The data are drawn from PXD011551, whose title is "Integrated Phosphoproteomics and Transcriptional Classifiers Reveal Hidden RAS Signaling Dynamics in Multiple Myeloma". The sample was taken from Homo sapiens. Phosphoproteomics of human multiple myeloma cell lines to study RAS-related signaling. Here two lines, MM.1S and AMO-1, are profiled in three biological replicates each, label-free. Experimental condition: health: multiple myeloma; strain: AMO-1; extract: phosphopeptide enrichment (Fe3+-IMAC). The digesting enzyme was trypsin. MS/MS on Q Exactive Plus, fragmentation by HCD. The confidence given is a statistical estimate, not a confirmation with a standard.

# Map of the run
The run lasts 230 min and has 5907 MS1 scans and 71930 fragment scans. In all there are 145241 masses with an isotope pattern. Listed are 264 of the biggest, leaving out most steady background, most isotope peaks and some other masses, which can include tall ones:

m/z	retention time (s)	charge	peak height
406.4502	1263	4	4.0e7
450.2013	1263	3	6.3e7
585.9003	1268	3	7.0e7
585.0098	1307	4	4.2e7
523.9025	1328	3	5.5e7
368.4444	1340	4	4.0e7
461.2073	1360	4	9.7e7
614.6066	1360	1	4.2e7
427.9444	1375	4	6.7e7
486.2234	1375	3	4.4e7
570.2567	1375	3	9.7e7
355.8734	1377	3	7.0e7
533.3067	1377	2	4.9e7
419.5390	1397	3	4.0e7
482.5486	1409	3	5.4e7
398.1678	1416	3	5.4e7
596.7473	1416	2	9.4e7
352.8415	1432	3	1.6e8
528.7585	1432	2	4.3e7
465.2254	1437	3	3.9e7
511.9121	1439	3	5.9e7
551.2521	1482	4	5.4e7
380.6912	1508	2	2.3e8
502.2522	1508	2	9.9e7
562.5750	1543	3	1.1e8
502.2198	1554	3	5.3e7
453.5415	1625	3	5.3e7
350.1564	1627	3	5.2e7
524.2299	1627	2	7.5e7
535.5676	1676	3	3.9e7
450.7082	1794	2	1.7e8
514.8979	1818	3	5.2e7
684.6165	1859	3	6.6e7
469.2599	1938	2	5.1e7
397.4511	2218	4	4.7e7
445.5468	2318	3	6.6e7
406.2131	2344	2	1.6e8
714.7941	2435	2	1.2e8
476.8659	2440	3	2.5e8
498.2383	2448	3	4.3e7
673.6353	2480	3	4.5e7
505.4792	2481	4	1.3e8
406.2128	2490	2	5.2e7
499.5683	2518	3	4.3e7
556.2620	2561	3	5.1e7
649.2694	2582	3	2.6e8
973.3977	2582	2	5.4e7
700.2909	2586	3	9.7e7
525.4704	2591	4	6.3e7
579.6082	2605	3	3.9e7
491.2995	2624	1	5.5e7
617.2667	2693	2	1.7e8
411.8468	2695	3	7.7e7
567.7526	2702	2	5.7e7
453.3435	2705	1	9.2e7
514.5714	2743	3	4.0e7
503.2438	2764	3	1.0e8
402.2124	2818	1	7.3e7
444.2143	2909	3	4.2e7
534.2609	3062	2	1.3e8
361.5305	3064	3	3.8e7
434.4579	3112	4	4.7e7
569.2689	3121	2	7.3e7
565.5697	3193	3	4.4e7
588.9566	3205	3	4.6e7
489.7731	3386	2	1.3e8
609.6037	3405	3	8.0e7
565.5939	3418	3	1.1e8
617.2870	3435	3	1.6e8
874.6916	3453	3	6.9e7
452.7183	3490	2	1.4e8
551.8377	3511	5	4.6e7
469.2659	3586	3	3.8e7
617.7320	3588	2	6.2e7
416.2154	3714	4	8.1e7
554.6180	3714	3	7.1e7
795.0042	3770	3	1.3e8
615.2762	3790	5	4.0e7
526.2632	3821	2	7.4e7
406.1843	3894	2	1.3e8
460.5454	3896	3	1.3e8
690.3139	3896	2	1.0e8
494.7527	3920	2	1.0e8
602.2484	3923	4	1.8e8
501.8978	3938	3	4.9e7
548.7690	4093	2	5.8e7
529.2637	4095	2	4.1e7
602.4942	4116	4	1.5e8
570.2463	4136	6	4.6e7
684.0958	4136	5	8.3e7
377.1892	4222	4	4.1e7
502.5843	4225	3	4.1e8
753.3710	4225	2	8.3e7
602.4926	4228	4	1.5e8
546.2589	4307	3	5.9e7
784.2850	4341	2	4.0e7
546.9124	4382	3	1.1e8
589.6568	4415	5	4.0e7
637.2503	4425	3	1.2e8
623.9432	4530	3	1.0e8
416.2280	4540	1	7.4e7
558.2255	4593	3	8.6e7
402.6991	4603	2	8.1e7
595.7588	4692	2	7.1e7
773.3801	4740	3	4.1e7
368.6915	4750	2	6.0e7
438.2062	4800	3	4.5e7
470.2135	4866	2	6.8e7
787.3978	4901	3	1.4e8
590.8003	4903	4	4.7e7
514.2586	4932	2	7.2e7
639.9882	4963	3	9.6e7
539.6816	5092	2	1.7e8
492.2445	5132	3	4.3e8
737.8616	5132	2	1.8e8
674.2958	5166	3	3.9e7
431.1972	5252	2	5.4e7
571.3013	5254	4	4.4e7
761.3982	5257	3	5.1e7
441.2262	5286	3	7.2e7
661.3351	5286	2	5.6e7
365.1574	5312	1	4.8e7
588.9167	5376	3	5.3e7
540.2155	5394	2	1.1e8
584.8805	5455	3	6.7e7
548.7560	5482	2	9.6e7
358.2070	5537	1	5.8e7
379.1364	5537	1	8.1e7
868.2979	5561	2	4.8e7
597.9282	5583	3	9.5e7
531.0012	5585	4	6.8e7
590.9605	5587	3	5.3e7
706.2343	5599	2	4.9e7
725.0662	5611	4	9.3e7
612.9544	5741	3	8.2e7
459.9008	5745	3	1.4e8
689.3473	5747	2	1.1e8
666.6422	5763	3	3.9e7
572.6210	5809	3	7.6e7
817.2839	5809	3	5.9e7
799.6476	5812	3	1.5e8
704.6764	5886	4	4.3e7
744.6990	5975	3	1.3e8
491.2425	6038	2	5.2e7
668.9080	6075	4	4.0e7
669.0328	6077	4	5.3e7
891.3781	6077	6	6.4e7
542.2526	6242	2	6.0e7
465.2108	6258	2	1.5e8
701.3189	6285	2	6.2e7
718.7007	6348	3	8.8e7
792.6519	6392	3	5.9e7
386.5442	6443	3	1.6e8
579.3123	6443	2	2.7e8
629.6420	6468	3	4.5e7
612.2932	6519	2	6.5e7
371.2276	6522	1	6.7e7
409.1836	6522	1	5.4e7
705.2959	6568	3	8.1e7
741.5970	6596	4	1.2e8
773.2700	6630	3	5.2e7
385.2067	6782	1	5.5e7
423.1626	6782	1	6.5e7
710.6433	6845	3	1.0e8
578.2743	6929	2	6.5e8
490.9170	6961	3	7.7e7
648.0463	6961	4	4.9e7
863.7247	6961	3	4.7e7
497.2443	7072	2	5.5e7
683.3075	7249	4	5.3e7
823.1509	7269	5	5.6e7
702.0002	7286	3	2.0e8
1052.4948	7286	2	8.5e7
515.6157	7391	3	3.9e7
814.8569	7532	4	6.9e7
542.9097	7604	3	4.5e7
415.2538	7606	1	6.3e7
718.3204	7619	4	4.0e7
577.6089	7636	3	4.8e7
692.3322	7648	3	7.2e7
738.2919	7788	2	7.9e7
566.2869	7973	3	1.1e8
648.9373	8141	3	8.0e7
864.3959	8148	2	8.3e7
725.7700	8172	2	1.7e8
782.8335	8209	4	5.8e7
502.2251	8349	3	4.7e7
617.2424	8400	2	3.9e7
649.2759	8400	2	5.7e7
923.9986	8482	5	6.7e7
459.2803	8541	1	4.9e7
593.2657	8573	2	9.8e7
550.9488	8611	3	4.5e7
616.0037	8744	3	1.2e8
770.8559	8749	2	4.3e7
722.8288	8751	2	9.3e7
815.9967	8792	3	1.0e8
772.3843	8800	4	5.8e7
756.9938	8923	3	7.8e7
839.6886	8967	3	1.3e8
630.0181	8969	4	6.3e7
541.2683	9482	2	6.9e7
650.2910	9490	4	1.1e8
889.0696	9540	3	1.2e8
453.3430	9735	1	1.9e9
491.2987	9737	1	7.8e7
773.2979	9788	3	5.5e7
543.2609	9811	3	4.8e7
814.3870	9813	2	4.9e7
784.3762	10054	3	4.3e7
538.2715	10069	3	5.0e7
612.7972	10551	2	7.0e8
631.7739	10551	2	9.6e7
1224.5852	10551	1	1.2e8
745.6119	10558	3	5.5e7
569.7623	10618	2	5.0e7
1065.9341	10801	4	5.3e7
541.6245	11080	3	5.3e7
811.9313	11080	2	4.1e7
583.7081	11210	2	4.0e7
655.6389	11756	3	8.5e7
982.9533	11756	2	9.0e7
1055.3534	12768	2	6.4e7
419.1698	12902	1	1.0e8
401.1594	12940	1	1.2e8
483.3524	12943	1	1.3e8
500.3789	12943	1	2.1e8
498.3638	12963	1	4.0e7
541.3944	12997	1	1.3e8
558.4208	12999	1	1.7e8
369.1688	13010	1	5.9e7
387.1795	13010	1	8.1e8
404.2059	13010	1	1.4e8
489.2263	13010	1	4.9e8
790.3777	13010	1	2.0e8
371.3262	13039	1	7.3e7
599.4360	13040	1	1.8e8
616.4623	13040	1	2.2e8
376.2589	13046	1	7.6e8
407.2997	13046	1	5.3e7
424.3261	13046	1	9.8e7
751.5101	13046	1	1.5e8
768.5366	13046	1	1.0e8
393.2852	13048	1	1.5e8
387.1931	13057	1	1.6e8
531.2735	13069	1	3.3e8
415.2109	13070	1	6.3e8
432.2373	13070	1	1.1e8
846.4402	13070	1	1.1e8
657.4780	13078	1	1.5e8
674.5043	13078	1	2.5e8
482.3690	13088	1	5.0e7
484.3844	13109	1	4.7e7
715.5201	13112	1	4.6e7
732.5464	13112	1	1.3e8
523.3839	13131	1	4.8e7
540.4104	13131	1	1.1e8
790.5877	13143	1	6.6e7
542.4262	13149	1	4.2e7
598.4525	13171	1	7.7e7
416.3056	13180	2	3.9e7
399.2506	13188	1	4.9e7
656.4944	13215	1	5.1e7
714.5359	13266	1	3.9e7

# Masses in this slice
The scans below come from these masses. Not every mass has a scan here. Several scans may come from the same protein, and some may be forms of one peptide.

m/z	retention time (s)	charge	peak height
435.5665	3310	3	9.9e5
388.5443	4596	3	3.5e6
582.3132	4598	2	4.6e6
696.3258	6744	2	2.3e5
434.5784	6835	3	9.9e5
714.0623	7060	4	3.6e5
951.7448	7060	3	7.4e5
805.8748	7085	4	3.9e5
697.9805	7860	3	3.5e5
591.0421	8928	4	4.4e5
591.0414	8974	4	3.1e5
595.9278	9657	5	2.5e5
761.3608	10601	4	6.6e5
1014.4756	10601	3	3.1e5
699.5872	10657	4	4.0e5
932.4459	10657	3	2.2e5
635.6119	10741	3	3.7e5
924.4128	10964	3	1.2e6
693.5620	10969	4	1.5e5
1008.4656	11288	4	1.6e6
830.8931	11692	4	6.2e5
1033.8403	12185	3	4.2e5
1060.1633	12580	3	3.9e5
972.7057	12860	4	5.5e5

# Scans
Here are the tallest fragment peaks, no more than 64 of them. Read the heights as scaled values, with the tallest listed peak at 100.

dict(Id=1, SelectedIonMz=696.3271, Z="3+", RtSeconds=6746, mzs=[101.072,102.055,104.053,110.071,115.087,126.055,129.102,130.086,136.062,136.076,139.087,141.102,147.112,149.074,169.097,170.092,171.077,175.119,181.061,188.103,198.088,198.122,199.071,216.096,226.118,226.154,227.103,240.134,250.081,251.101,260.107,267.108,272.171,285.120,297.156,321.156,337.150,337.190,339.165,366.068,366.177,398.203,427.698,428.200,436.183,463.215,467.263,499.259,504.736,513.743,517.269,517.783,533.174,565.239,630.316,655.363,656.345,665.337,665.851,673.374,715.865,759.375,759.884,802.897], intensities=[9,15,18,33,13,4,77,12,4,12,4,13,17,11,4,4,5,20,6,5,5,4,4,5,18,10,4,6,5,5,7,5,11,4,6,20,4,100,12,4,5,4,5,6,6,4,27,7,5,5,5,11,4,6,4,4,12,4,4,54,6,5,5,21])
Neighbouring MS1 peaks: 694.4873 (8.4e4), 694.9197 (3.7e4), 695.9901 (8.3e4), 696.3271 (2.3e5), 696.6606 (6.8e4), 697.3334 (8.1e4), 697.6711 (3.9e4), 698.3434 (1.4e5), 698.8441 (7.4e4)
Best match: QSS(+79.97)VSSTASVNLGDPGSTRR as its M+1 isotope, probability 85%
Fragment assignments:
337.190 y(6)²⁺
673.374 y(6)
802.897 y(16)²⁺
175.119 y(1)
656.345 y(6)-NH3
101.072 a(1)
499.259 int. PGSTR
715.865 y(14)²⁺
759.884 y(15)²⁺ 13C
198.088 b(2)-H2O
216.096 b(2)
759.375 y(15)²⁺
188.103 a(2)
366.068 b(3)-NH3
655.363 y(6)-H2O
665.337 y(13)²⁺
199.071 b(2)-NH3
285.120 b(3)-H3PO4

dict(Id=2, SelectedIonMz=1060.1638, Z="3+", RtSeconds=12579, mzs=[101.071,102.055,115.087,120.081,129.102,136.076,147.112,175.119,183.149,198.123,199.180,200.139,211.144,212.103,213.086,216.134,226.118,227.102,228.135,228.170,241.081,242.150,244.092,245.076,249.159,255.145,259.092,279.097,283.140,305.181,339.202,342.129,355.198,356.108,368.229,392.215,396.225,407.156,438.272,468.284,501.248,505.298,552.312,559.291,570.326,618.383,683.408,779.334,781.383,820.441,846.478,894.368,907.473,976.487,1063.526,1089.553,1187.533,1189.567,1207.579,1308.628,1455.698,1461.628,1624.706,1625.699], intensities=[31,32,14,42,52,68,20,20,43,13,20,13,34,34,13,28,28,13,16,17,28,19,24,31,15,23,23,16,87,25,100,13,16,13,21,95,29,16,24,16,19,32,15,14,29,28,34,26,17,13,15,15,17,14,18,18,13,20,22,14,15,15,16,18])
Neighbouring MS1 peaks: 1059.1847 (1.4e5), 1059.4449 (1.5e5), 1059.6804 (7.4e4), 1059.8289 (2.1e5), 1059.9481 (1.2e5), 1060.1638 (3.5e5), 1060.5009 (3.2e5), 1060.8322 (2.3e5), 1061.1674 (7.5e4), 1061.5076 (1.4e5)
Best match: SKSAT(+79.97)LLYDQPLQVFTGSSS(+79.97)SSDLISGTK as its M+1 isotope, probability 30%; or S(+79.97)KSATLLYDQPLQVFTGSSS(+79.97)SSDLISGTK as its M+1 isotope, probability 25%; or SKS(+79.97)ATLLYDQPLQVFTGSSS(+79.97)SSDLISGTK as its M+1 isotope, probability 20%; or SKSAT(+79.97)LLYDQPLQVFTGSS(+79.97)SSSDLISGTK as its M+1 isotope, probability 5%
Fragment assignments for the first candidate:
339.202 int. QPL
392.215 y(4)
136.076 imm. Y
129.102 y(1)-H2O
120.081 imm. F
683.408 b(7)-H3PO4
505.298 y(5)
101.071 imm. Q
570.326 b(6)-H3PO4
618.383 y(6)
216.134 b(2)
305.181 y(3)
438.272 int. PLQV
1207.579 y(13)-H3PO4
147.112 y(1)
1089.553 b(10)-H3PO4
1063.526 y(11)-H3PO4
781.383 b(7)
907.473 y(9)
407.156 int. YDQ
846.478 b(8)-H3PO4
1455.698 y(15)-H3PO4
1308.628 y(14)-H3PO4
976.487 y(10)-H3PO4
1187.533 b(10)
198.123 b(2)-H2O
820.441 y(8)

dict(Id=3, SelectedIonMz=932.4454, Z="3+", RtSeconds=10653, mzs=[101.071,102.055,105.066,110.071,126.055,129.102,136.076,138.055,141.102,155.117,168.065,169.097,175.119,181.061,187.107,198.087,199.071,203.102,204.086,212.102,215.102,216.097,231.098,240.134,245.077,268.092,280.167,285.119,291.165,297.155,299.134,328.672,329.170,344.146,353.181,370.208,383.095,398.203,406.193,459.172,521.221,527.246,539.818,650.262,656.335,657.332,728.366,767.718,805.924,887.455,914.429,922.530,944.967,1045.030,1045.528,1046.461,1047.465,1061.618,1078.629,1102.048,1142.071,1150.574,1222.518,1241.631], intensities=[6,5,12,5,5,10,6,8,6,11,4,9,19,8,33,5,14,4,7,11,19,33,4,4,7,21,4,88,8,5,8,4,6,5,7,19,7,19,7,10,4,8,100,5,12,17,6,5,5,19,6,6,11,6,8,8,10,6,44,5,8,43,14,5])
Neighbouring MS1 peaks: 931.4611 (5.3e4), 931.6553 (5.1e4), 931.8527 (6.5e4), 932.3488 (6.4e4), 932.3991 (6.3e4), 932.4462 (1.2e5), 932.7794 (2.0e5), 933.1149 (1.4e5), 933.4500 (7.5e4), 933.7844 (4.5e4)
Best match: SQS(+79.97)LPNSLDYTQTSDPGRHVMLLR, probability 90%
Fragment assignments:
539.818 y(9)²⁺
285.119 b(3)-H3PO4
1078.629 y(9)
1150.574 y(20)²⁺
216.097 b(2)
398.203 b(4)-H3PO4
175.119 y(1)
887.455 y(15)²⁺
199.071 b(2)-NH3
944.967 y(16)²⁺
212.102 int. PN
1045.528 y(18)²⁺ 13C
527.246 int. PNSLD
1142.071 y(20)-NH3²⁺
299.134 int. PNS
383.095 b(3)
136.076 imm. Y
1045.030 y(18)²⁺
101.071 imm. Q
1102.048 y(19)²⁺
110.071 imm. H
198.087 b(2)-H2O
1241.631 y(22)-H3PO4²⁺
805.924 y(14)²⁺

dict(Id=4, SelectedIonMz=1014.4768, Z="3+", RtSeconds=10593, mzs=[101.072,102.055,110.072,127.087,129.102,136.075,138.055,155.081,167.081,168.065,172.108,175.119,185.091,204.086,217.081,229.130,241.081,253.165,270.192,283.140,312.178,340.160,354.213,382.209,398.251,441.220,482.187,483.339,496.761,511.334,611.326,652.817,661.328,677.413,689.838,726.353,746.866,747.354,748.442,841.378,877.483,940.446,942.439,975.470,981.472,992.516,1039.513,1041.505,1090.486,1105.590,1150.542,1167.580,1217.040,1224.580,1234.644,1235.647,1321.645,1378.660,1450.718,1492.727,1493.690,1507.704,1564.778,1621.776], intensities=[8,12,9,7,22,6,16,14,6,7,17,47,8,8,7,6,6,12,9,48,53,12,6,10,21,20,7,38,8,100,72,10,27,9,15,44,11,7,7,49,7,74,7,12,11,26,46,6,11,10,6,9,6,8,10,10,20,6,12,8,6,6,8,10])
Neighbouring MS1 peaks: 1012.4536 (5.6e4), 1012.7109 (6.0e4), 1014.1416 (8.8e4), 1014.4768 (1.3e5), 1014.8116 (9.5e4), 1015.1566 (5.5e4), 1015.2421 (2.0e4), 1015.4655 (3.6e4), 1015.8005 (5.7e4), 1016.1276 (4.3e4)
Best match: LRQIPS(+79.97)AEDLETDGGGPGQVVDDGLEHR as its M+1 isotope, probability 99%
Fragment assignments:
511.334 b(4)
940.446 y(8)
611.326 y(5)
312.178 y(2)
841.378 y(7)
283.140 int. PGQ
175.119 y(1)
1039.513 y(9)
726.353 y(6)
483.339 a(4)
661.328 y(12)²⁺
992.516 b(9)-H3PO4
398.251 b(3)
1321.645 y(12)
441.220 y(3)
689.838 y(13)²⁺
155.081 int. GP
975.470 b(8)
1450.718 b(13)-H3PO4
340.160 int. GPGQ
102.055 imm. E
253.165 b(2)-NH3
1090.486 b(9)
746.866 y(15)²⁺
981.472 p-H3PO4³⁺
382.209 int. PGQV
1105.590 b(10)-H3PO4
1235.647 b(11)-H3PO4 13C
652.817 y(12)-NH3²⁺
1621.776 b(16)-H3PO4
1234.644 b(11)-H3PO4
270.192 b(2)
110.072 imm. H
677.413 b(6)-H3PO4
1167.580 y(10)
101.072 imm. Q
496.761 b(9)-H3PO4²⁺
217.081 int. TD
127.087 b(2)-NH3²⁺
877.483 b(8)-H3PO4
748.442 b(7)-H3PO4
1150.542 y(10)-NH3
1378.660 y(13)

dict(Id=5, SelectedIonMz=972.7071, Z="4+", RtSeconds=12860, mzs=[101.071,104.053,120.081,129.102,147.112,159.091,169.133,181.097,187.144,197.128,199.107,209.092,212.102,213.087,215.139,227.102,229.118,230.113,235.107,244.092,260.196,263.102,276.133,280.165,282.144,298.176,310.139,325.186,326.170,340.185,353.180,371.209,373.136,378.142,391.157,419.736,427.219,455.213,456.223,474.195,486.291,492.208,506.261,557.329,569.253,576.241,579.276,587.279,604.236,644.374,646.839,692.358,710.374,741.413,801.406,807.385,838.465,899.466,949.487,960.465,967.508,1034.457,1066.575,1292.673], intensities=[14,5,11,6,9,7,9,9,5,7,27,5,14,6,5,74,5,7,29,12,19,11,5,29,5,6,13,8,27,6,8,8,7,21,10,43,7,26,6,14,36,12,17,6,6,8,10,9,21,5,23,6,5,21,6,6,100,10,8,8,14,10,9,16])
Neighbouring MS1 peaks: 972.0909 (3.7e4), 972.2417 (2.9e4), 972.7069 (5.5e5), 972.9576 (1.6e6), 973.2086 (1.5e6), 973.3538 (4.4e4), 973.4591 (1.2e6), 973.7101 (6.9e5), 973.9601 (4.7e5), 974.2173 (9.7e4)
Best match: DFQTLENWMLQTLNEEPVT(+79.97)PEPEVEPPSAPELK, probability 90%
Fragment assignments:
838.465 y(8)
227.102 int. EP
419.736 y(8)²⁺
486.291 y(4)
235.107 a(2)
199.107 int. EP-CO
326.170 int. EPV
455.213 int. EEPV
646.839 y(12)²⁺
378.142 int. PVT(+79.97)
741.413 y(7)
604.236 int. PVT(+79.97)PE
260.196 y(2)
1292.673 y(12)
101.071 imm. Q
474.195 b(4)-H2O
967.508 y(9)
212.102 int. QT-H2O
492.208 b(4)
244.092 int. EN
263.102 b(2)
120.081 imm. F
899.466 y(17)-H3PO4²⁺
579.276 int. PPSAPE
391.157 b(3)
1034.457 b(8)
587.279 b(5)-H2O
1066.575 y(10)
169.133 int. PV-CO
147.112 y(1)
371.209 y(7)²⁺
353.180 int. PPSA
373.136 int. NEE
230.113 int. QT
197.128 int. PV
159.091 imm. W
129.102 y(1)-H2O
557.329 y(5)
801.406 y(15)-H3PO4²⁺
340.185 int. PEL
187.144 int. TL-CO
229.118 int. EV
282.144 int. PPS
215.139 int. TL
209.092 int. EP-H2O
276.133 int. FQ
104.053 imm. M

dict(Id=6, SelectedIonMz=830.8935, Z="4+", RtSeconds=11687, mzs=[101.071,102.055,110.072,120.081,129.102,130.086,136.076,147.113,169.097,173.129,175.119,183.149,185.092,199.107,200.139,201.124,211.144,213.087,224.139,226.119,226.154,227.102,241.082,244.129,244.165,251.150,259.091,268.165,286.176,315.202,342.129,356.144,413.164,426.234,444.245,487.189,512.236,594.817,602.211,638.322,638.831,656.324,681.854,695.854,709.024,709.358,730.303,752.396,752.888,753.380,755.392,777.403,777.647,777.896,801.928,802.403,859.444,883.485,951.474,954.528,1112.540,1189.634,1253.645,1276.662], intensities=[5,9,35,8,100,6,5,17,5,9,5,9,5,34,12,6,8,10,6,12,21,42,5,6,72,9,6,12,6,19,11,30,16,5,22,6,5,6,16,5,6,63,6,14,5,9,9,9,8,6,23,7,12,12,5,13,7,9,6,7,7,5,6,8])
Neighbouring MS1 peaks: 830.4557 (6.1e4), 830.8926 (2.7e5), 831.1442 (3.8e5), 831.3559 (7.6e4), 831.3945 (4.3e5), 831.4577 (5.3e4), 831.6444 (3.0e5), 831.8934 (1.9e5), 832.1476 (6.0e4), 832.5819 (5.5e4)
Best match: PEEMDKPLISLHLVDS(+79.97)DSS(+79.97)LAKVPDEAPK, probability 40%; or PEEMDKPLISLHLVDS(+79.97)DS(+79.97)SLAKVPDEAPK, probability 35%; or PEEMDKPLISLHLVDSDS(+79.97)S(+79.97)LAKVPDEAPK, probability 20%
Fragment assignments for the first candidate:
129.102 y(1)-H2O
244.165 y(2)
656.324 y(6)
227.102 b(2)
110.072 imm. H
199.107 a(2)
356.144 b(3)
755.392 y(7)
444.245 y(4)
226.154 y(2)-H2O
315.202 y(3)
147.113 y(1)
602.211 b(5)
413.164 int. PDEA
695.854 b(12)²⁺
200.139 int. AK
342.129 int. PDE
213.087 int. PD
102.055 imm. E
752.396 b(13)²⁺
730.303 b(6)
183.149 int. PL-CO
251.150 int. LH
883.485 y(8)
173.129 int. IS-CO
211.144 int. PL
859.444 b(15)²⁺
954.528 y(9)
244.129 int. DK
130.086 y(1)-NH3
1253.645 b(11)
259.091 int. EE
951.474 b(17)-H3PO4²⁺
201.124 int. IS
487.189 b(4)
426.234 y(4)-H2O
241.082 int. EE-H2O
169.097 int. AP
185.092 int. PD-CO
801.928 b(14)²⁺

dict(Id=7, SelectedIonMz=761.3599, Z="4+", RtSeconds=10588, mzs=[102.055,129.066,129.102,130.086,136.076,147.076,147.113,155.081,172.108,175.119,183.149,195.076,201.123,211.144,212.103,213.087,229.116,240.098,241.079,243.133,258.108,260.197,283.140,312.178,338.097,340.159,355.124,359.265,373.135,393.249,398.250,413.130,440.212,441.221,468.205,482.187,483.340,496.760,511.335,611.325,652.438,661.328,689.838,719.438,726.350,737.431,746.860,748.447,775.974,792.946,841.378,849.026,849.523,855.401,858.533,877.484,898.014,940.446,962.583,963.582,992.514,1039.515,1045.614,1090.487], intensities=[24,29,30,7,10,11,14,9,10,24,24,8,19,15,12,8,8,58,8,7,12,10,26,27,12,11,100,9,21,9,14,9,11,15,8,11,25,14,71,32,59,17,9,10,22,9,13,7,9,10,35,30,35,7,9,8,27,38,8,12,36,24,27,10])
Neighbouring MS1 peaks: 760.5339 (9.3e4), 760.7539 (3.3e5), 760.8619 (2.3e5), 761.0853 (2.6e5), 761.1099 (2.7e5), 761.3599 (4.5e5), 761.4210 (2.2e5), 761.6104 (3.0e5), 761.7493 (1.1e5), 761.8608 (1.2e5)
Best match: LRQIPS(+79.97)AEDLETDGGGPGQVVDDGLEHR as its M+2 isotope, probability 99%
Fragment assignments:
511.335 b(4)
940.446 y(8)
992.514 b(9)-H3PO4
841.378 y(7)
611.325 y(5)
312.178 y(2)
283.140 int. PGQ
483.340 a(4)
175.119 y(1)
1039.515 y(9)
102.055 imm. E
726.350 y(6)
661.328 y(12)²⁺
441.221 y(3)
398.250 b(3)
496.760 b(9)-H3PO4²⁺
746.860 y(15)²⁺
212.103 int. GGP
340.159 int. GPGQ
1090.487 b(9)
689.838 y(13)²⁺
877.484 b(8)-H3PO4
748.447 b(7)-H3PO4

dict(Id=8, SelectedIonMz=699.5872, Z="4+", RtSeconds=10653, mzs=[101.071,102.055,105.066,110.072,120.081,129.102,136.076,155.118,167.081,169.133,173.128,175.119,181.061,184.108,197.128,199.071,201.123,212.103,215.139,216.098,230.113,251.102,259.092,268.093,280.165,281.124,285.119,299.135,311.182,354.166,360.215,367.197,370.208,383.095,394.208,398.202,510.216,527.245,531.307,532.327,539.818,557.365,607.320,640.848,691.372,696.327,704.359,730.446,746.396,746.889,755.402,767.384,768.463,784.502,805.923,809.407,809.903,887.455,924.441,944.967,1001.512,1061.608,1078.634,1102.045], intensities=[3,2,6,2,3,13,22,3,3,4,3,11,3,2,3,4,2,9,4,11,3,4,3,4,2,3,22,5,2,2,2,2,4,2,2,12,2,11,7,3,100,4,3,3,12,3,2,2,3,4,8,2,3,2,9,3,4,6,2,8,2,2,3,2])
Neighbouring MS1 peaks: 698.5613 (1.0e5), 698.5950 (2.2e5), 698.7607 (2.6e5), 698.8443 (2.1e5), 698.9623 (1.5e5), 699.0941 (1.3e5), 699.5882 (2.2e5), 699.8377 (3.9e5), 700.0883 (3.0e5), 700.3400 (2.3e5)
The same neutral mass as scan 3, in a different charge state and at about the same time. Shared peaks include scan 3's b(3), y(1), y(9), y(9)²⁺, y(14)²⁺, y(15)²⁺, y(16)²⁺ and y(19)²⁺.
Best match: SQS(+79.97)LPNSLDYTQTSDPGRHVMLLR, probability 98%
Fragment assignments:
539.818 y(9)²⁺
285.119 b(3)-H3PO4
136.076 imm. Y
691.372 y(12)²⁺
398.202 b(4)-H3PO4
175.119 y(1)
527.245 int. PNSLD
216.098 b(2)
805.923 y(14)²⁺
212.103 int. PN
944.967 y(16)²⁺
755.402 y(13)²⁺
531.307 y(9)-NH3²⁺
887.455 y(15)²⁺
299.135 int. PNS
746.889 y(13)-NH3²⁺
199.071 b(2)-NH3
640.848 y(11)²⁺
281.124 int. PNS-H2O
173.128 int. SL-CO
230.113 int. TQ
1078.634 y(9)
532.327 y(4)
696.327 b(7)-H3PO4
746.396 y(13)-H2O²⁺
101.071 imm. Q
110.072 imm. H
1061.608 y(9)-NH3
184.108 int. PN-CO
924.441 b(9)-H3PO4
201.123 int. SL
360.215 y(9)³⁺
383.095 b(3)
1102.045 y(19)²⁺
311.182 int. PGR
767.384 y(20)³⁺
1001.512 y(17)²⁺

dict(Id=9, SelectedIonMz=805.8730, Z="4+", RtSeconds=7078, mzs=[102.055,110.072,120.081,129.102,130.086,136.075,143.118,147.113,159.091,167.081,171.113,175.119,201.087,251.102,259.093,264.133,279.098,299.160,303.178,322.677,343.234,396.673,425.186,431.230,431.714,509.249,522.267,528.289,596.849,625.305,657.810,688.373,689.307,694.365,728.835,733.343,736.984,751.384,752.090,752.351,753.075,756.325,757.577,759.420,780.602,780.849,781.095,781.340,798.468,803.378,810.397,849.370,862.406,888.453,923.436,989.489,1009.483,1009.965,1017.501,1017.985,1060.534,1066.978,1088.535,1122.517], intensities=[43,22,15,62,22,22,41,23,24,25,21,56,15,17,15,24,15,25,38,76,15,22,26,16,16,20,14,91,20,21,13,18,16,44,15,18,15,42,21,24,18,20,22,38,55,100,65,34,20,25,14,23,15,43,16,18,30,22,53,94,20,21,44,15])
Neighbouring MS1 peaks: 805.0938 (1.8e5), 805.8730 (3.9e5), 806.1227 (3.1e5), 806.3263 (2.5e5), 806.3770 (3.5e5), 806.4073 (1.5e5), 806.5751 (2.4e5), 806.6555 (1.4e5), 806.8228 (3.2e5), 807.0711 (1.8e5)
Best match: VLRDGFAEEAPSTSRGPGGSQGSQGPS(+79.97)PQGAR, probability 90%
Fragment assignments:
1017.985 y(22)-H3PO4²⁺
528.289 y(5)
175.119 y(1)
1017.501 b(9)
694.365 y(7)-H3PO4
1088.535 b(10)
102.055 imm. E
888.453 b(8)
751.384 y(8)-H3PO4
303.178 y(3)
759.420 b(7)
425.186 y(8)²⁺
299.160 y(6)-H3PO4²⁺
849.370 y(8)
396.673 y(7)²⁺
1066.978 y(22)²⁺
509.249 b(9)²⁺
688.373 b(6)
431.230 y(4)
120.081 imm. F
1122.517 b(23)²⁺
810.397 b(25)³⁺

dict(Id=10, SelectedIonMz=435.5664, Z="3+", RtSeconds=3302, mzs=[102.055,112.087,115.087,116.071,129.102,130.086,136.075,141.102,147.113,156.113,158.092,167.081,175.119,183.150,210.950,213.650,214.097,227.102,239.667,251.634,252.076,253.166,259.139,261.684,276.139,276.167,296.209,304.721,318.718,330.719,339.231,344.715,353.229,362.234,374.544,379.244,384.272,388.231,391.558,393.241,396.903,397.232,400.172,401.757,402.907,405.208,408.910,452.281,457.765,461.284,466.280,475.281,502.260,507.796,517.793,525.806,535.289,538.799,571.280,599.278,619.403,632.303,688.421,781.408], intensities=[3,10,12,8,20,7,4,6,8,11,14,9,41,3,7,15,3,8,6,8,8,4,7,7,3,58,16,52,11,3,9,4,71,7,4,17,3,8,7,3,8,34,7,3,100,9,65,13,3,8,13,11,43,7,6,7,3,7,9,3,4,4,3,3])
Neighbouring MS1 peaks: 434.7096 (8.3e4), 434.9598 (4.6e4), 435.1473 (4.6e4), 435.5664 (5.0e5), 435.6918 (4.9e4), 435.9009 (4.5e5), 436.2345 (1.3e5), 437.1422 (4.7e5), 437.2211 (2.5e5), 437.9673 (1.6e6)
Best match: LRRPLS(+79.97)PETR, probability 99%
Fragment assignments:
402.907 p-H3PO4³⁺
353.229 b(6)-H3PO4²⁺
276.167 y(2)
502.260 y(4)
175.119 y(1)
213.650 b(3)²⁺
158.092 y(1)-NH3
466.280 b(8)-H3PO4²⁺
318.718 b(5)²⁺
112.087 imm. R-NH3
571.280 y(5)-H3PO4
405.208 y(3)
227.102 int. PE
251.634 y(4)²⁺
259.139 y(2)-NH3
619.403 b(5)-NH3
253.166 b(2)-NH3
102.055 imm. E
401.757 b(7)-H3PO4²⁺

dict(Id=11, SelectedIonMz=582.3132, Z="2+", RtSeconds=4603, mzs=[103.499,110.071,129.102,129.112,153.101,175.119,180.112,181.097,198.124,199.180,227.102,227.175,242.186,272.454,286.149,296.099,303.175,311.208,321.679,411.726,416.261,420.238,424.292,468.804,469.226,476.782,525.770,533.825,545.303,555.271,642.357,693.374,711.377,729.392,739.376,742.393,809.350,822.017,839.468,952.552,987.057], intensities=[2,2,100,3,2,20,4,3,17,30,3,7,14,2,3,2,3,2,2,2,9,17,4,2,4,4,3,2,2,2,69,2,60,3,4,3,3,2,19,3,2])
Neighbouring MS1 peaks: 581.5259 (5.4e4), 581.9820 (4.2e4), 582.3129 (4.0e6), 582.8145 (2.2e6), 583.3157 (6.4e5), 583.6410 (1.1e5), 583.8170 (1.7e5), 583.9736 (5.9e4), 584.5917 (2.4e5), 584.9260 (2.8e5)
Best match: ILKS(+79.97)PEIQR, probability 99%
Fragment assignments:
642.357 y(5)
711.377 y(6)-H3PO4
199.180 a(2)
175.119 y(1)
839.468 y(7)-H3PO4
420.238 y(7)-H3PO4²⁺
242.186 int. LK
416.261 y(3)
227.175 b(2)
469.226 y(7)²⁺
424.292 b(4)-H3PO4
476.782 y(8)-H3PO4²⁺
525.770 y(8)²⁺
129.112 imm. R
286.149 y(2)-NH3
952.552 y(8)-H3PO4
809.350 y(6)
303.175 y(2)
227.102 int. PE
545.303 y(4)
321.679 y(5)²⁺
296.099 int. KS(+79.97)

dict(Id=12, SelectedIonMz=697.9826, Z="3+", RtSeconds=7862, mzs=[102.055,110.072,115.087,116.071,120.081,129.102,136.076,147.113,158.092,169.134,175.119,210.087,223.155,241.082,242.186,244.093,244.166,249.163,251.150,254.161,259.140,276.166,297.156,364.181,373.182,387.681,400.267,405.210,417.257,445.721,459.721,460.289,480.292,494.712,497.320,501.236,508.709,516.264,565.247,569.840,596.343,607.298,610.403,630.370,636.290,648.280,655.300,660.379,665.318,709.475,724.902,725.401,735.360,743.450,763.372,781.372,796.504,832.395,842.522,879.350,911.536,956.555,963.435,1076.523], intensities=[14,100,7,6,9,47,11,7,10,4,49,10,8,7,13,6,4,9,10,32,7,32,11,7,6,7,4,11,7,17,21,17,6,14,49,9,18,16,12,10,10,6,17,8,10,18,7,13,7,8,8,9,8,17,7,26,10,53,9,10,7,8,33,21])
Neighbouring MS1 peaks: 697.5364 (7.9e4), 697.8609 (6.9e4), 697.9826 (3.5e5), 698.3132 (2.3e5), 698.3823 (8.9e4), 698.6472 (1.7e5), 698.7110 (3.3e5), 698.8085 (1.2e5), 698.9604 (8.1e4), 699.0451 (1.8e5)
Best match: RPS(+79.97)FSSHHLMPC(+57.02)DTLAR, probability 35%; or RPSFS(+79.97)SHHLMPC(+57.02)DTLAR, probability 35%; or RPSFSS(+79.97)HHLMPC(+57.02)DTLAR, probability 20%
Fragment assignments for the first candidate:
110.072 imm. H
832.395 y(7)
175.119 y(1)
963.435 y(8)
254.161 b(2)
781.372 b(7)-H3PO4
459.721 b(8)-H3PO4²⁺
1076.523 y(9)
508.709 b(8)²⁺
460.289 y(4)
516.264 b(9)-H3PO4²⁺
565.247 b(9)²⁺
879.350 b(7)
251.150 int. HL
158.092 y(1)-NH3
120.081 imm. F
223.155 int. HL-CO
665.318 p-H3PO4³⁺
607.298 y(10)²⁺

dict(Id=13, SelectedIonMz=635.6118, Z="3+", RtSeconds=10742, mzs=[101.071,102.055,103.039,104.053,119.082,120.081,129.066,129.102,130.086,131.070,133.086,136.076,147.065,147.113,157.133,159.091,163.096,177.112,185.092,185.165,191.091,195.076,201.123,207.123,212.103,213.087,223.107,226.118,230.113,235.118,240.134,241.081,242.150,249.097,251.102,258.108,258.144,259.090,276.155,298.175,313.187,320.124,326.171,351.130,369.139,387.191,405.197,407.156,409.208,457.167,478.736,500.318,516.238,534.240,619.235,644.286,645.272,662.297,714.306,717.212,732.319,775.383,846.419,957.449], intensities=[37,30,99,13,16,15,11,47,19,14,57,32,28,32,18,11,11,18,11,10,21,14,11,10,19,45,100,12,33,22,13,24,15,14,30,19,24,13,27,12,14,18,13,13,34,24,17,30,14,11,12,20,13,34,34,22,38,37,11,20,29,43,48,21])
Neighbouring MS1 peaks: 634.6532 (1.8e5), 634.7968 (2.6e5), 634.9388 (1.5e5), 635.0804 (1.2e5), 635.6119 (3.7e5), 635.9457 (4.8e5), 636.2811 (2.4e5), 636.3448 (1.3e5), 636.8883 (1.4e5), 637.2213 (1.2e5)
Best match: SYS(+79.97)SPDITQAIQEEEK, probability 50%; or SYSS(+79.97)PDITQAIQEEEK, probability 45%
Fragment assignments for the first candidate:
223.107 a(2)
846.419 y(7)
129.102 y(1)-H2O
213.087 int. PD
775.383 y(6)
645.272 y(5)-NH3
662.297 y(5)
101.071 imm. Q
619.235 b(6)-H3PO4
534.240 y(4)
230.113 int. TQ
147.113 y(1)
136.076 imm. Y
251.102 b(2)
407.156 b(4)-H3PO4
102.055 imm. E
732.319 b(7)-H3PO4
276.155 y(2)
258.144 y(2)-H2O
387.191 y(3)-H2O
241.081 int. EE-H2O
644.286 y(5)-H2O
957.449 y(8)-NH3
717.212 b(6)
130.086 y(1)-NH3
258.108 int. QE
212.103 int. TQ-H2O
320.124 b(3)-H3PO4
405.197 y(3)
242.150 int. IQ
313.187 int. QAI
326.171 int. PDI
259.090 int. EE
478.736 y(8)-H2O²⁺
185.092 int. SP

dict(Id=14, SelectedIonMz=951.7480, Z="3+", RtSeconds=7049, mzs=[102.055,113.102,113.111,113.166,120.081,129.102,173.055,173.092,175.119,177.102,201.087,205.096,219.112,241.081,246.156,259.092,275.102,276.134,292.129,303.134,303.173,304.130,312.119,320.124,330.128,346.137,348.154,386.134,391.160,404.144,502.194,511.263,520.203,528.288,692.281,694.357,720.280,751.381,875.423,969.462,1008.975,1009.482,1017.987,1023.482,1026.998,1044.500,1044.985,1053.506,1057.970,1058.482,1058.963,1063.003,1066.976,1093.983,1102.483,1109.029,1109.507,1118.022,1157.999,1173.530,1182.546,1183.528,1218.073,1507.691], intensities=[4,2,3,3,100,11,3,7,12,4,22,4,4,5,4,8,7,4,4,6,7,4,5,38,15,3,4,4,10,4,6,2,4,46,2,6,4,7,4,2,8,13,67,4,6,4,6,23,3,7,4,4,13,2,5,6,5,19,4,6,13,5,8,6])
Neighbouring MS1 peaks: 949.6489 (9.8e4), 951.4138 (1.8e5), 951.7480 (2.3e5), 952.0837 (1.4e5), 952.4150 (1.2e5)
Best match: DGFAEEAPSTSRGPGGSQGSQGPS(+79.97)PQGAR as its M+1 isotope, probability 98%
Fragment assignments:
120.081 imm. F
1017.987 y(22)-H3PO4²⁺
528.288 y(5)
320.124 b(3)
1053.506 y(23)-H3PO4²⁺
201.087 int. AE
1118.022 y(24)-H3PO4²⁺
330.128 int. AEE
1066.976 y(22)²⁺
1182.546 y(25)-H3PO4²⁺
175.119 y(1)
391.160 b(4)
259.092 int. EE
1218.073 y(26)-H3PO4²⁺
173.092 int. AE-CO
751.381 y(8)-H3PO4
502.194 b(5)-H2O
694.357 y(7)-H3PO4
312.119 int. AEE-H2O
241.081 int. EE-H2O
102.055 imm. E
520.203 b(5)
276.134 int. GFA
292.129 a(3)
177.102 int. GF-CO
875.423 y(19)-H3PO4²⁺
720.280 b(7)
348.154 int. FAE
205.096 int. GF
246.156 y(2)
219.112 int. FA
173.055 b(2)
1057.970 y(22)-H2O²⁺
511.263 y(5)-NH3
1093.983 y(23)-NH3²⁺
969.462 y(21)-H3PO4²⁺

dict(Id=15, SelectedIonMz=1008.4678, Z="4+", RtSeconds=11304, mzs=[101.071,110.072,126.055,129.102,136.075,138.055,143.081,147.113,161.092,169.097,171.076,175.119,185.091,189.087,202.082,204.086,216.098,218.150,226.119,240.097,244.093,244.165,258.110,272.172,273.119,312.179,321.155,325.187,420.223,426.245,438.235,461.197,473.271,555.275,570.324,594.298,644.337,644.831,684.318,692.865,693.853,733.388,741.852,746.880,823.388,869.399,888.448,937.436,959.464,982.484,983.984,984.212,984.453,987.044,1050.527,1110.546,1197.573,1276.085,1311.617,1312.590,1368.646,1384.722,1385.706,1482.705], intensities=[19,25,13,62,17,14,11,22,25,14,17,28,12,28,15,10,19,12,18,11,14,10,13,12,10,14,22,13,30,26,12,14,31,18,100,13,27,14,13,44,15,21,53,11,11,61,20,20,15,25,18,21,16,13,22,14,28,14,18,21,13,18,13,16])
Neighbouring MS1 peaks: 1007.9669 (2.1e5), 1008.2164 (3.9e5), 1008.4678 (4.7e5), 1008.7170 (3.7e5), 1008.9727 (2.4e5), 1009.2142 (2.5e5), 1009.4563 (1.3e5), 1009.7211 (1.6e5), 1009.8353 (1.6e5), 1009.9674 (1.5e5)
Best match: S(+79.97)ASQDRLEEVAAPRPWPC(+57.02)STSQDALSQLGQEGWHR as its M+1 isotope, probability 55%; or SAS(+79.97)QDRLEEVAAPRPWPC(+57.02)STSQDALSQLGQEGWHR as its M+1 isotope, probability 35%
Fragment assignments for the first candidate:
869.399 y(7)
1197.573 y(10)
175.119 y(1)
110.072 imm. H
982.484 y(8)
888.448 b(16)-H3PO4²⁺
937.436 b(16)²⁺
101.071 imm. Q
1311.617 b(24)-H3PO4²⁺
555.275 y(4)
1110.546 y(9)
312.179 y(2)
1276.085 b(23)-H3PO4²⁺
684.318 y(5)
746.880 b(14)-H3PO4²⁺

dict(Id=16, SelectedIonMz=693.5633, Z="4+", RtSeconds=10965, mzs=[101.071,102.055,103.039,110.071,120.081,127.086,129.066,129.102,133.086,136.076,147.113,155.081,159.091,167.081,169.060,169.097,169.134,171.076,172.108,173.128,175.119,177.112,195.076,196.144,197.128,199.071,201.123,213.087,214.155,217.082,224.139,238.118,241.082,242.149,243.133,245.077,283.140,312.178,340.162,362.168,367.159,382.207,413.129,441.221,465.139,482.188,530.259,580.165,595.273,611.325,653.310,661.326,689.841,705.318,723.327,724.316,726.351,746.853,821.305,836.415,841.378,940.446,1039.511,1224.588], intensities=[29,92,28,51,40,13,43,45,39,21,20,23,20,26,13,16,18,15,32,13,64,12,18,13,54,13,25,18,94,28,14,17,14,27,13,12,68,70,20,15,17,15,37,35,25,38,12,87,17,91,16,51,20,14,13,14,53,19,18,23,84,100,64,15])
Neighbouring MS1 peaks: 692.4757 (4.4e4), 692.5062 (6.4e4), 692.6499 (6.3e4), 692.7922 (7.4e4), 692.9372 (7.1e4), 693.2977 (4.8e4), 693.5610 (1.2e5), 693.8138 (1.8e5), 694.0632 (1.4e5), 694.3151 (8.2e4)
Best match: QIPS(+79.97)AEDLETDGGGPGQVVDDGLEHR, probability 85%; or QIPSAEDLET(+79.97)DGGGPGQVVDDGLEHR, probability 15%
Fragment assignments for the first candidate:
940.446 y(8)
214.155 a(2)
102.055 imm. E
611.325 y(5)
580.165 int. PS(+79.97)AED
841.378 y(7)
312.178 y(2)
283.140 int. PGQ
175.119 y(1)
1039.511 y(9)
726.351 y(6)
661.326 y(12)²⁺
110.071 imm. H
441.221 y(3)
101.071 a(1)
217.082 int. TD
242.149 b(2)
465.139 int. PS(+79.97)AE
155.081 int. GP
836.415 b(8)-H3PO4
689.841 y(13)²⁺
340.162 int. GPGQ
746.853 y(15)²⁺
821.305 b(7)
1224.588 y(11)
382.207 int. PGQV
224.139 b(2)-H2O
127.086 int. GP-CO
243.133 int. LE
723.327 b(7)-H3PO4
199.071 int. TD-H2O
245.077 int. ED

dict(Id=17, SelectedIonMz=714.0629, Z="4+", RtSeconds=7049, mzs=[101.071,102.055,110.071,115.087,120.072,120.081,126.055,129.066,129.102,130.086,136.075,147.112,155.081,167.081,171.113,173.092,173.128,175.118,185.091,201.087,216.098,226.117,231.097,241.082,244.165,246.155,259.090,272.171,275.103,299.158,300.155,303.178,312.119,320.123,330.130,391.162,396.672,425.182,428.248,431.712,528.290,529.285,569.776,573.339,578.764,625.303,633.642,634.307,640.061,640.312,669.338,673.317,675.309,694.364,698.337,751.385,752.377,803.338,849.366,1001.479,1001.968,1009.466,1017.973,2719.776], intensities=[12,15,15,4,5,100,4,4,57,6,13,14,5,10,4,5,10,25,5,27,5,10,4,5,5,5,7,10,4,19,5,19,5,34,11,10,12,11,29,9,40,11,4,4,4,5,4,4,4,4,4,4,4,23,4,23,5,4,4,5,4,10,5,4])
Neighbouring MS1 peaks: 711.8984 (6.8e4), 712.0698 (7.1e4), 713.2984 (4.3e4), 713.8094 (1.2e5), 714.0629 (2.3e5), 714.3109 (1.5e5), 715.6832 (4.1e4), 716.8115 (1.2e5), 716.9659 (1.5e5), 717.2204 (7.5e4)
Best match: DGFAEEAPSTSRGPGGSQGSQGPS(+79.97)PQGAR as its M+1 isotope, probability 90%
Fragment assignments:
120.081 imm. F
528.290 y(5)
320.123 b(3)
201.087 int. AE
175.118 y(1)
751.385 y(8)-H3PO4
694.364 y(7)-H3PO4
303.178 y(3)
299.158 y(6)-H3PO4²⁺
102.055 imm. E
101.071 imm. Q
396.672 y(7)²⁺
425.182 y(8)²⁺
330.130 int. AEE
391.162 b(4)
167.081 int. PS-H2O
226.117 int. PQ
259.090 int. EE
1017.973 y(22)-H3PO4²⁺
173.092 int. AE-CO
246.155 y(2)
241.082 int. EE-H2O
155.081 int. GP
185.091 int. PS
312.119 int. AEE-H2O
216.098 int. SQ
129.066 int. GA
231.097 int. EE-CO
849.366 y(8)

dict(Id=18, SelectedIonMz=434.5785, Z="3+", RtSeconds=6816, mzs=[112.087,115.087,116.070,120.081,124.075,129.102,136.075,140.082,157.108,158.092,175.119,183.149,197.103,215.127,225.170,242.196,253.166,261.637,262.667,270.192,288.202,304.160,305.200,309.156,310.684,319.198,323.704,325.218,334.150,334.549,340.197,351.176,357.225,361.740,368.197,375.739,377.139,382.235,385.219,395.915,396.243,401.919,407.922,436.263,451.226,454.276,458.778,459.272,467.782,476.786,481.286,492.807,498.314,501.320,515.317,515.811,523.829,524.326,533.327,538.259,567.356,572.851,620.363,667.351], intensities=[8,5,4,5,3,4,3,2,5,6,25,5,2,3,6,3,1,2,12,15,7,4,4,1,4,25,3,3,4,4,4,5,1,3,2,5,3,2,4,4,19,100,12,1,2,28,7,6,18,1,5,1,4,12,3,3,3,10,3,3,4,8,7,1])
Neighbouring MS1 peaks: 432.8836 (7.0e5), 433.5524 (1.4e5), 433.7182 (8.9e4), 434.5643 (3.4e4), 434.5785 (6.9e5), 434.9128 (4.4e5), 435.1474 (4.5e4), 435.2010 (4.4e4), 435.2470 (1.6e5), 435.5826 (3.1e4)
Best match: RLPNRIPS(+79.97)LR, probability 99%
Fragment assignments:
401.919 p-H3PO4³⁺
454.276 y(4)-H3PO4
175.119 y(1)
319.198 b(5)²⁺
467.782 y(8)-H3PO4²⁺
270.192 b(2)
524.326 y(9)-H3PO4²⁺
112.087 imm. R-NH3
458.778 b(8)-H3PO4²⁺
288.202 y(2)
620.363 b(5)-NH3
158.092 y(1)-NH3
157.108 y(1)-H2O
481.286 b(4)
375.739 b(6)²⁺
310.684 b(5)-NH3²⁺
567.356 y(5)-H3PO4
515.317 b(9)-H3PO4²⁺
242.196 a(2)
253.166 b(2)-NH3
357.225 y(3)-H3PO4

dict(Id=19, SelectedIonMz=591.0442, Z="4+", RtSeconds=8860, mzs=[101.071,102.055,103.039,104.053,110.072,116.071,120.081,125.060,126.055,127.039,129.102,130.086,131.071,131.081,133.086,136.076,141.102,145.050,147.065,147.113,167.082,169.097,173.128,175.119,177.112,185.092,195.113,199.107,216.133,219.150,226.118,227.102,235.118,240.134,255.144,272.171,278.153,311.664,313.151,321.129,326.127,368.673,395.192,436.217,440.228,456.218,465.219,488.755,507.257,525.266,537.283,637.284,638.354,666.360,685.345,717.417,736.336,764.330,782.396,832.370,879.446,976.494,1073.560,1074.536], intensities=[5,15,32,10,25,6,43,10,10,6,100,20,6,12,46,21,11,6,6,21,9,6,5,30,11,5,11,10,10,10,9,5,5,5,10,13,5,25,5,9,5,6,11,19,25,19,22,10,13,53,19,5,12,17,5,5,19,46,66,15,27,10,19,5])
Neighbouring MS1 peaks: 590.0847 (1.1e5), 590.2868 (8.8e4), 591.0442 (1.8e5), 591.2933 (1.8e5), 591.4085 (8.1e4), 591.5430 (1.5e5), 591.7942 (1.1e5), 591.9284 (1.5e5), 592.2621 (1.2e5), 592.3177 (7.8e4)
Best match: TRS(+79.97)EPLPPSATAPPPPGPMQPR, probability 65%; or T(+79.97)RSEPLPPSATAPPPPGPMQPR, probability 25%
Fragment assignments for the first candidate:
782.396 y(7)
525.266 int. PPSATA
764.330 b(6)
175.119 y(1)
879.446 y(8)
440.228 y(8)²⁺
537.283 y(10)²⁺
456.218 b(4)-H3PO4
736.336 a(6)
1073.560 y(10)
666.360 b(6)-H3PO4
102.055 imm. E
272.171 y(2)
255.144 y(2)-NH3
976.494 y(9)
488.755 y(9)²⁺
104.053 imm. M
101.071 imm. Q
326.127 b(5)²⁺
685.345 y(6)

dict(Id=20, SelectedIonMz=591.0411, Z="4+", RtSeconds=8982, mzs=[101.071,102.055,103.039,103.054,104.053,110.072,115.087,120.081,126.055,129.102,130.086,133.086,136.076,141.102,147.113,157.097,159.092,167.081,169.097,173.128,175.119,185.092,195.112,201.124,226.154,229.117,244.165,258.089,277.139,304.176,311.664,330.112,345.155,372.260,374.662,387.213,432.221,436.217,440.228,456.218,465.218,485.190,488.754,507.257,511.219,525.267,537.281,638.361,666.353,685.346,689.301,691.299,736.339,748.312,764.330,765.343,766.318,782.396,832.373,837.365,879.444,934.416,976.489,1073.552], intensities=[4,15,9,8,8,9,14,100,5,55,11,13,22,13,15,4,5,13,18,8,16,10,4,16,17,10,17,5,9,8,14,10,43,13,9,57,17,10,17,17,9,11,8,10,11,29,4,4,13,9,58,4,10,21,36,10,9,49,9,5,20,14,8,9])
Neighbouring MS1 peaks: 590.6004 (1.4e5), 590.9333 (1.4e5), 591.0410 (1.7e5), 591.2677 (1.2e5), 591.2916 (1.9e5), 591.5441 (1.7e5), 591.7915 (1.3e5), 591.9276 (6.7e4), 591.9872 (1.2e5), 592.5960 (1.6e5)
Best match: TRS(+79.97)EPLPPSATAPPPPGPMQPR, probability 60%; or T(+79.97)RSEPLPPSATAPPPPGPMQPR, probability 30%
Fragment assignments for the first candidate:
782.396 y(7)
764.330 b(6)
525.267 int. PPSATA
879.444 y(8)
440.228 y(8)²⁺
456.218 b(4)-H3PO4
175.119 y(1)
102.055 imm. E
666.353 b(6)-H3PO4
736.339 a(6)
1073.552 y(10)
685.346 y(6)
277.139 b(5)-H3PO4²⁺
488.754 y(9)²⁺
104.053 imm. M
537.281 y(10)²⁺
101.071 imm. Q

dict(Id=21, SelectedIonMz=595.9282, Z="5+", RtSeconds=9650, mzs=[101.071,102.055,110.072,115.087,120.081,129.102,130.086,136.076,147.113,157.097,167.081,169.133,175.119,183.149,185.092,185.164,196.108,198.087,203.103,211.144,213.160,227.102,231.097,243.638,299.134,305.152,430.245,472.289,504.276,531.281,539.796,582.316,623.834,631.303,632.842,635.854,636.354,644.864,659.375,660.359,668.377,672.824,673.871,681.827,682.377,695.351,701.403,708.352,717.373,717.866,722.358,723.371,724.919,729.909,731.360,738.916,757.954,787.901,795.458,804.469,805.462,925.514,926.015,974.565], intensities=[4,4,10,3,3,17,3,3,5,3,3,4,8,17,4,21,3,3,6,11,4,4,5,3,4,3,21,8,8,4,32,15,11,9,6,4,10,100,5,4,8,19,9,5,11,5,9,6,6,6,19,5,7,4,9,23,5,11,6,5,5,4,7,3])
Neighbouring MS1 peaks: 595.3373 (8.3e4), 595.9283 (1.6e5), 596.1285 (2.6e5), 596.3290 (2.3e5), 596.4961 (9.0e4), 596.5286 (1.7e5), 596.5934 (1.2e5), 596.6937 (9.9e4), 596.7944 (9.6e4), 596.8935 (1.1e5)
Best match: LAGRLPRGS(+79.97)TGDTVLLPLAQGGHRPLSR, probability 60%; or LAGRLPRGST(+79.97)GDTVLLPLAQGGHRPLSR, probability 25%
Fragment assignments for the first candidate:
644.864 y(12)²⁺
539.796 y(10)²⁺
738.916 b(15)-H3PO4²⁺
185.164 int. VL-CO
430.245 y(12)³⁺
672.824 b(13)-H2O²⁺
722.358 b(14)-H2O²⁺
183.149 int. LP-CO
582.316 b(12)-H3PO4²⁺
682.377 b(14)-H3PO4²⁺
787.901 b(15)²⁺
211.144 int. LP
110.072 imm. H
636.354 y(12)-NH3²⁺
631.303 b(12)²⁺
731.360 b(14)²⁺
701.403 y(13)²⁺
504.276 y(9)²⁺
472.289 y(4)
175.119 y(1)
795.458 b(16)-H3PO4²⁺
632.842 b(13)-H3PO4²⁺
681.827 b(13)²⁺
757.954 y(14)²⁺
101.071 imm. Q
213.160 int. VL
531.281 y(10)-NH3²⁺
635.854 y(12)-H2O²⁺

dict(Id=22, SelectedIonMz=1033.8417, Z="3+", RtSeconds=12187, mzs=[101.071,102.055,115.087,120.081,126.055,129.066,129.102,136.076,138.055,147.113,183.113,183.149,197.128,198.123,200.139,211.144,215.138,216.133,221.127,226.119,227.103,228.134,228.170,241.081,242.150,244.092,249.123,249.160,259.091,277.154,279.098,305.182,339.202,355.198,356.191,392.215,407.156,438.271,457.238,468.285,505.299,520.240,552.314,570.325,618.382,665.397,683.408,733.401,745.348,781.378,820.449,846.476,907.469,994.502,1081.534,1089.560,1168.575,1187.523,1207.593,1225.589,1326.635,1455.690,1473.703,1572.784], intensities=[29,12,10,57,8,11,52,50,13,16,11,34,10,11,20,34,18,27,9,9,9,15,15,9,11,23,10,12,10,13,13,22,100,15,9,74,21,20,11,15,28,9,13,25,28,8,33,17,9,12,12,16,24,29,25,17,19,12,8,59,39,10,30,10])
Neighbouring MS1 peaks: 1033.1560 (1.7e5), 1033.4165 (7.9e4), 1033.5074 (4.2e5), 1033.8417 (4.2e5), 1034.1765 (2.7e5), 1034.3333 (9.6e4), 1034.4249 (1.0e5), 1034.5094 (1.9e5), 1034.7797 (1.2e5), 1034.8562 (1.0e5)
Best match: SKS(+79.97)ATLLYDQPLQVFTGSSSSSDLISGTK as its M+2 isotope, probability 45%; or SKSAT(+79.97)LLYDQPLQVFTGSSSSSDLISGTK as its M+2 isotope, probability 40%; or S(+79.97)KSATLLYDQPLQVFTGSSSSSDLISGTK as its M+2 isotope, probability 15%
Fragment assignments for the first candidate:
339.202 int. QPL
392.215 y(4)
1225.589 y(13)
120.081 imm. F
129.102 y(1)-H2O
136.076 imm. Y
1326.635 y(14)
211.144 int. PL
183.149 int. PL-CO
683.408 b(7)-H3PO4
1473.703 y(15)
101.071 imm. Q
994.502 y(10)
618.382 y(6)
505.299 y(5)
216.133 b(2)
570.325 b(6)-H3PO4
1081.534 y(11)
907.469 y(9)
244.092 int. DQ
305.182 y(3)
407.156 int. YDQ
438.271 int. PLQV
200.139 int. QV-CO
1168.575 y(12)
215.138 int. TL
1089.560 b(10)-H3PO4
733.401 y(7)
147.113 y(1)
846.476 b(8)-H3PO4
228.134 int. QV
277.154 int. LY
279.098 int. YD
781.378 b(7)
820.449 y(8)
1187.523 b(10)
249.160 int. LY-CO
198.123 b(2)-H2O
242.150 int. LQ
457.238 b(5)-H3PO4
1455.690 y(15)-H2O
249.123 int. FT
1572.784 y(16)
197.128 int. TL-H2O
356.191 b(4)-H3PO4
226.119 int. QP
520.240 int. LYDQ
221.127 int. FT-CO
1207.593 y(13)-H2O

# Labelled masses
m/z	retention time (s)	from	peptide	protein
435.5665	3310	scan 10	LRRPLS(+79.97)PETR	ARHGAP23
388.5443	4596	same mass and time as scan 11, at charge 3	ILKS(+79.97)PEIQR	RPL4
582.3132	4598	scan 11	ILKS(+79.97)PEIQR	RPL4
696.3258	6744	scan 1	QSS(+79.97)VSSTASVNLGDPGSTRR as its M+1 isotope	ERBIN
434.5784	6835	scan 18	RLPNRIPS(+79.97)LR	ARHGAP23
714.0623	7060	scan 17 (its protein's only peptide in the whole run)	DGFAEEAPSTSRGPGGSQGSQGPS(+79.97)PQGAR as its M+1 isotope	NSMCE3 (rests on one peptide)
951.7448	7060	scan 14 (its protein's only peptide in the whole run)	DGFAEEAPSTSRGPGGSQGSQGPS(+79.97)PQGAR as its M+1 isotope	NSMCE3 (rests on one peptide)
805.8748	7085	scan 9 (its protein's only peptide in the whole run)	VLRDGFAEEAPSTSRGPGGSQGSQGPS(+79.97)PQGAR	NSMCE3 (rests on one peptide)
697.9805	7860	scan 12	RPS(+79.97)FSSHHLMPC(+57.02)DTLAR (site uncertain)	ARHGAP23
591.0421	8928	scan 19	TRS(+79.97)EPLPPSATAPPPPGPMQPR (site uncertain)	HDAC7
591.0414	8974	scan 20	TRS(+79.97)EPLPPSATAPPPPGPMQPR (site uncertain)	HDAC7
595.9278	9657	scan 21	LAGRLPRGS(+79.97)TGDTVLLPLAQGGHRPLSR (site uncertain)	HDAC7
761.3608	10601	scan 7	LRQIPS(+79.97)AEDLETDGGGPGQVVDDGLEHR as its M+2 isotope	HDAC7
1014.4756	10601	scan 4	LRQIPS(+79.97)AEDLETDGGGPGQVVDDGLEHR as its M+1 isotope	HDAC7
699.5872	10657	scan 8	SQS(+79.97)LPNSLDYTQTSDPGRHVMLLR	RMDN3
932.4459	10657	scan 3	SQS(+79.97)LPNSLDYTQTSDPGRHVMLLR	RMDN3
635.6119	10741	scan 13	SYS(+79.97)SPDITQAIQEEEK (site uncertain)	USP8
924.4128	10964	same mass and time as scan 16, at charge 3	QIPS(+79.97)AEDLETDGGGPGQVVDDGLEHR (site uncertain)	HDAC7
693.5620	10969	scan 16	QIPS(+79.97)AEDLETDGGGPGQVVDDGLEHR (site uncertain)	HDAC7
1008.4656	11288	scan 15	S(+79.97)ASQDRLEEVAAPRPWPC(+57.02)STSQDALSQLGQEGWHR as its M+1 isotope (site uncertain)	ARHGAP23
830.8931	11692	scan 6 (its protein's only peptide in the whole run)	PEEMDKPLISLHLVDS(+79.97)DSS(+79.97)LAKVPDEAPK (site uncertain)	STEAP3 (rests on one peptide)
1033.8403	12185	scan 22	SKS(+79.97)ATLLYDQPLQVFTGSSSSSDLISGTK as its M+2 isotope (site uncertain)	ERBIN
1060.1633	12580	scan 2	SKSAT(+79.97)LLYDQPLQVFTGSSS(+79.97)SSDLISGTK as its M+1 isotope (only a guess)	ERBIN, if the peptide is right
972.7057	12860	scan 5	DFQTLENWMLQTLNEEPVT(+79.97)PEPEVEPPSAPELK	TXNDC5

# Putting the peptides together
- Scans 1 and 22: 2 peptides of Erbin (ERBIN, Q96RT1). These scans cover residues 913-941 and 1077-1096 of its 1412 residues. Scan 2 may belong here too.
- Scans 4, 7, 16, 19, 20 and 21: 4 peptides of Histone deacetylase 7 (HDAC7, Q8WUI4). These scans cover residues 356-377, 400-427 and 456-483 of its 952 residues.
- Scans 9, 14 and 17: 2 peptides of Non-structural maintenance of chromosomes element 3 homolog (NSMCE3, Q96MG7). These scans cover residues 38-69 of its 304 residues.
- Scans 10, 12, 15 and 18: 4 peptides of Rho GTPase-activating protein 23 (ARHGAP23, Q9P227). These scans cover residues 314-348, 640-649, 1304-1320 and 1388-1397 of its 1491 residues.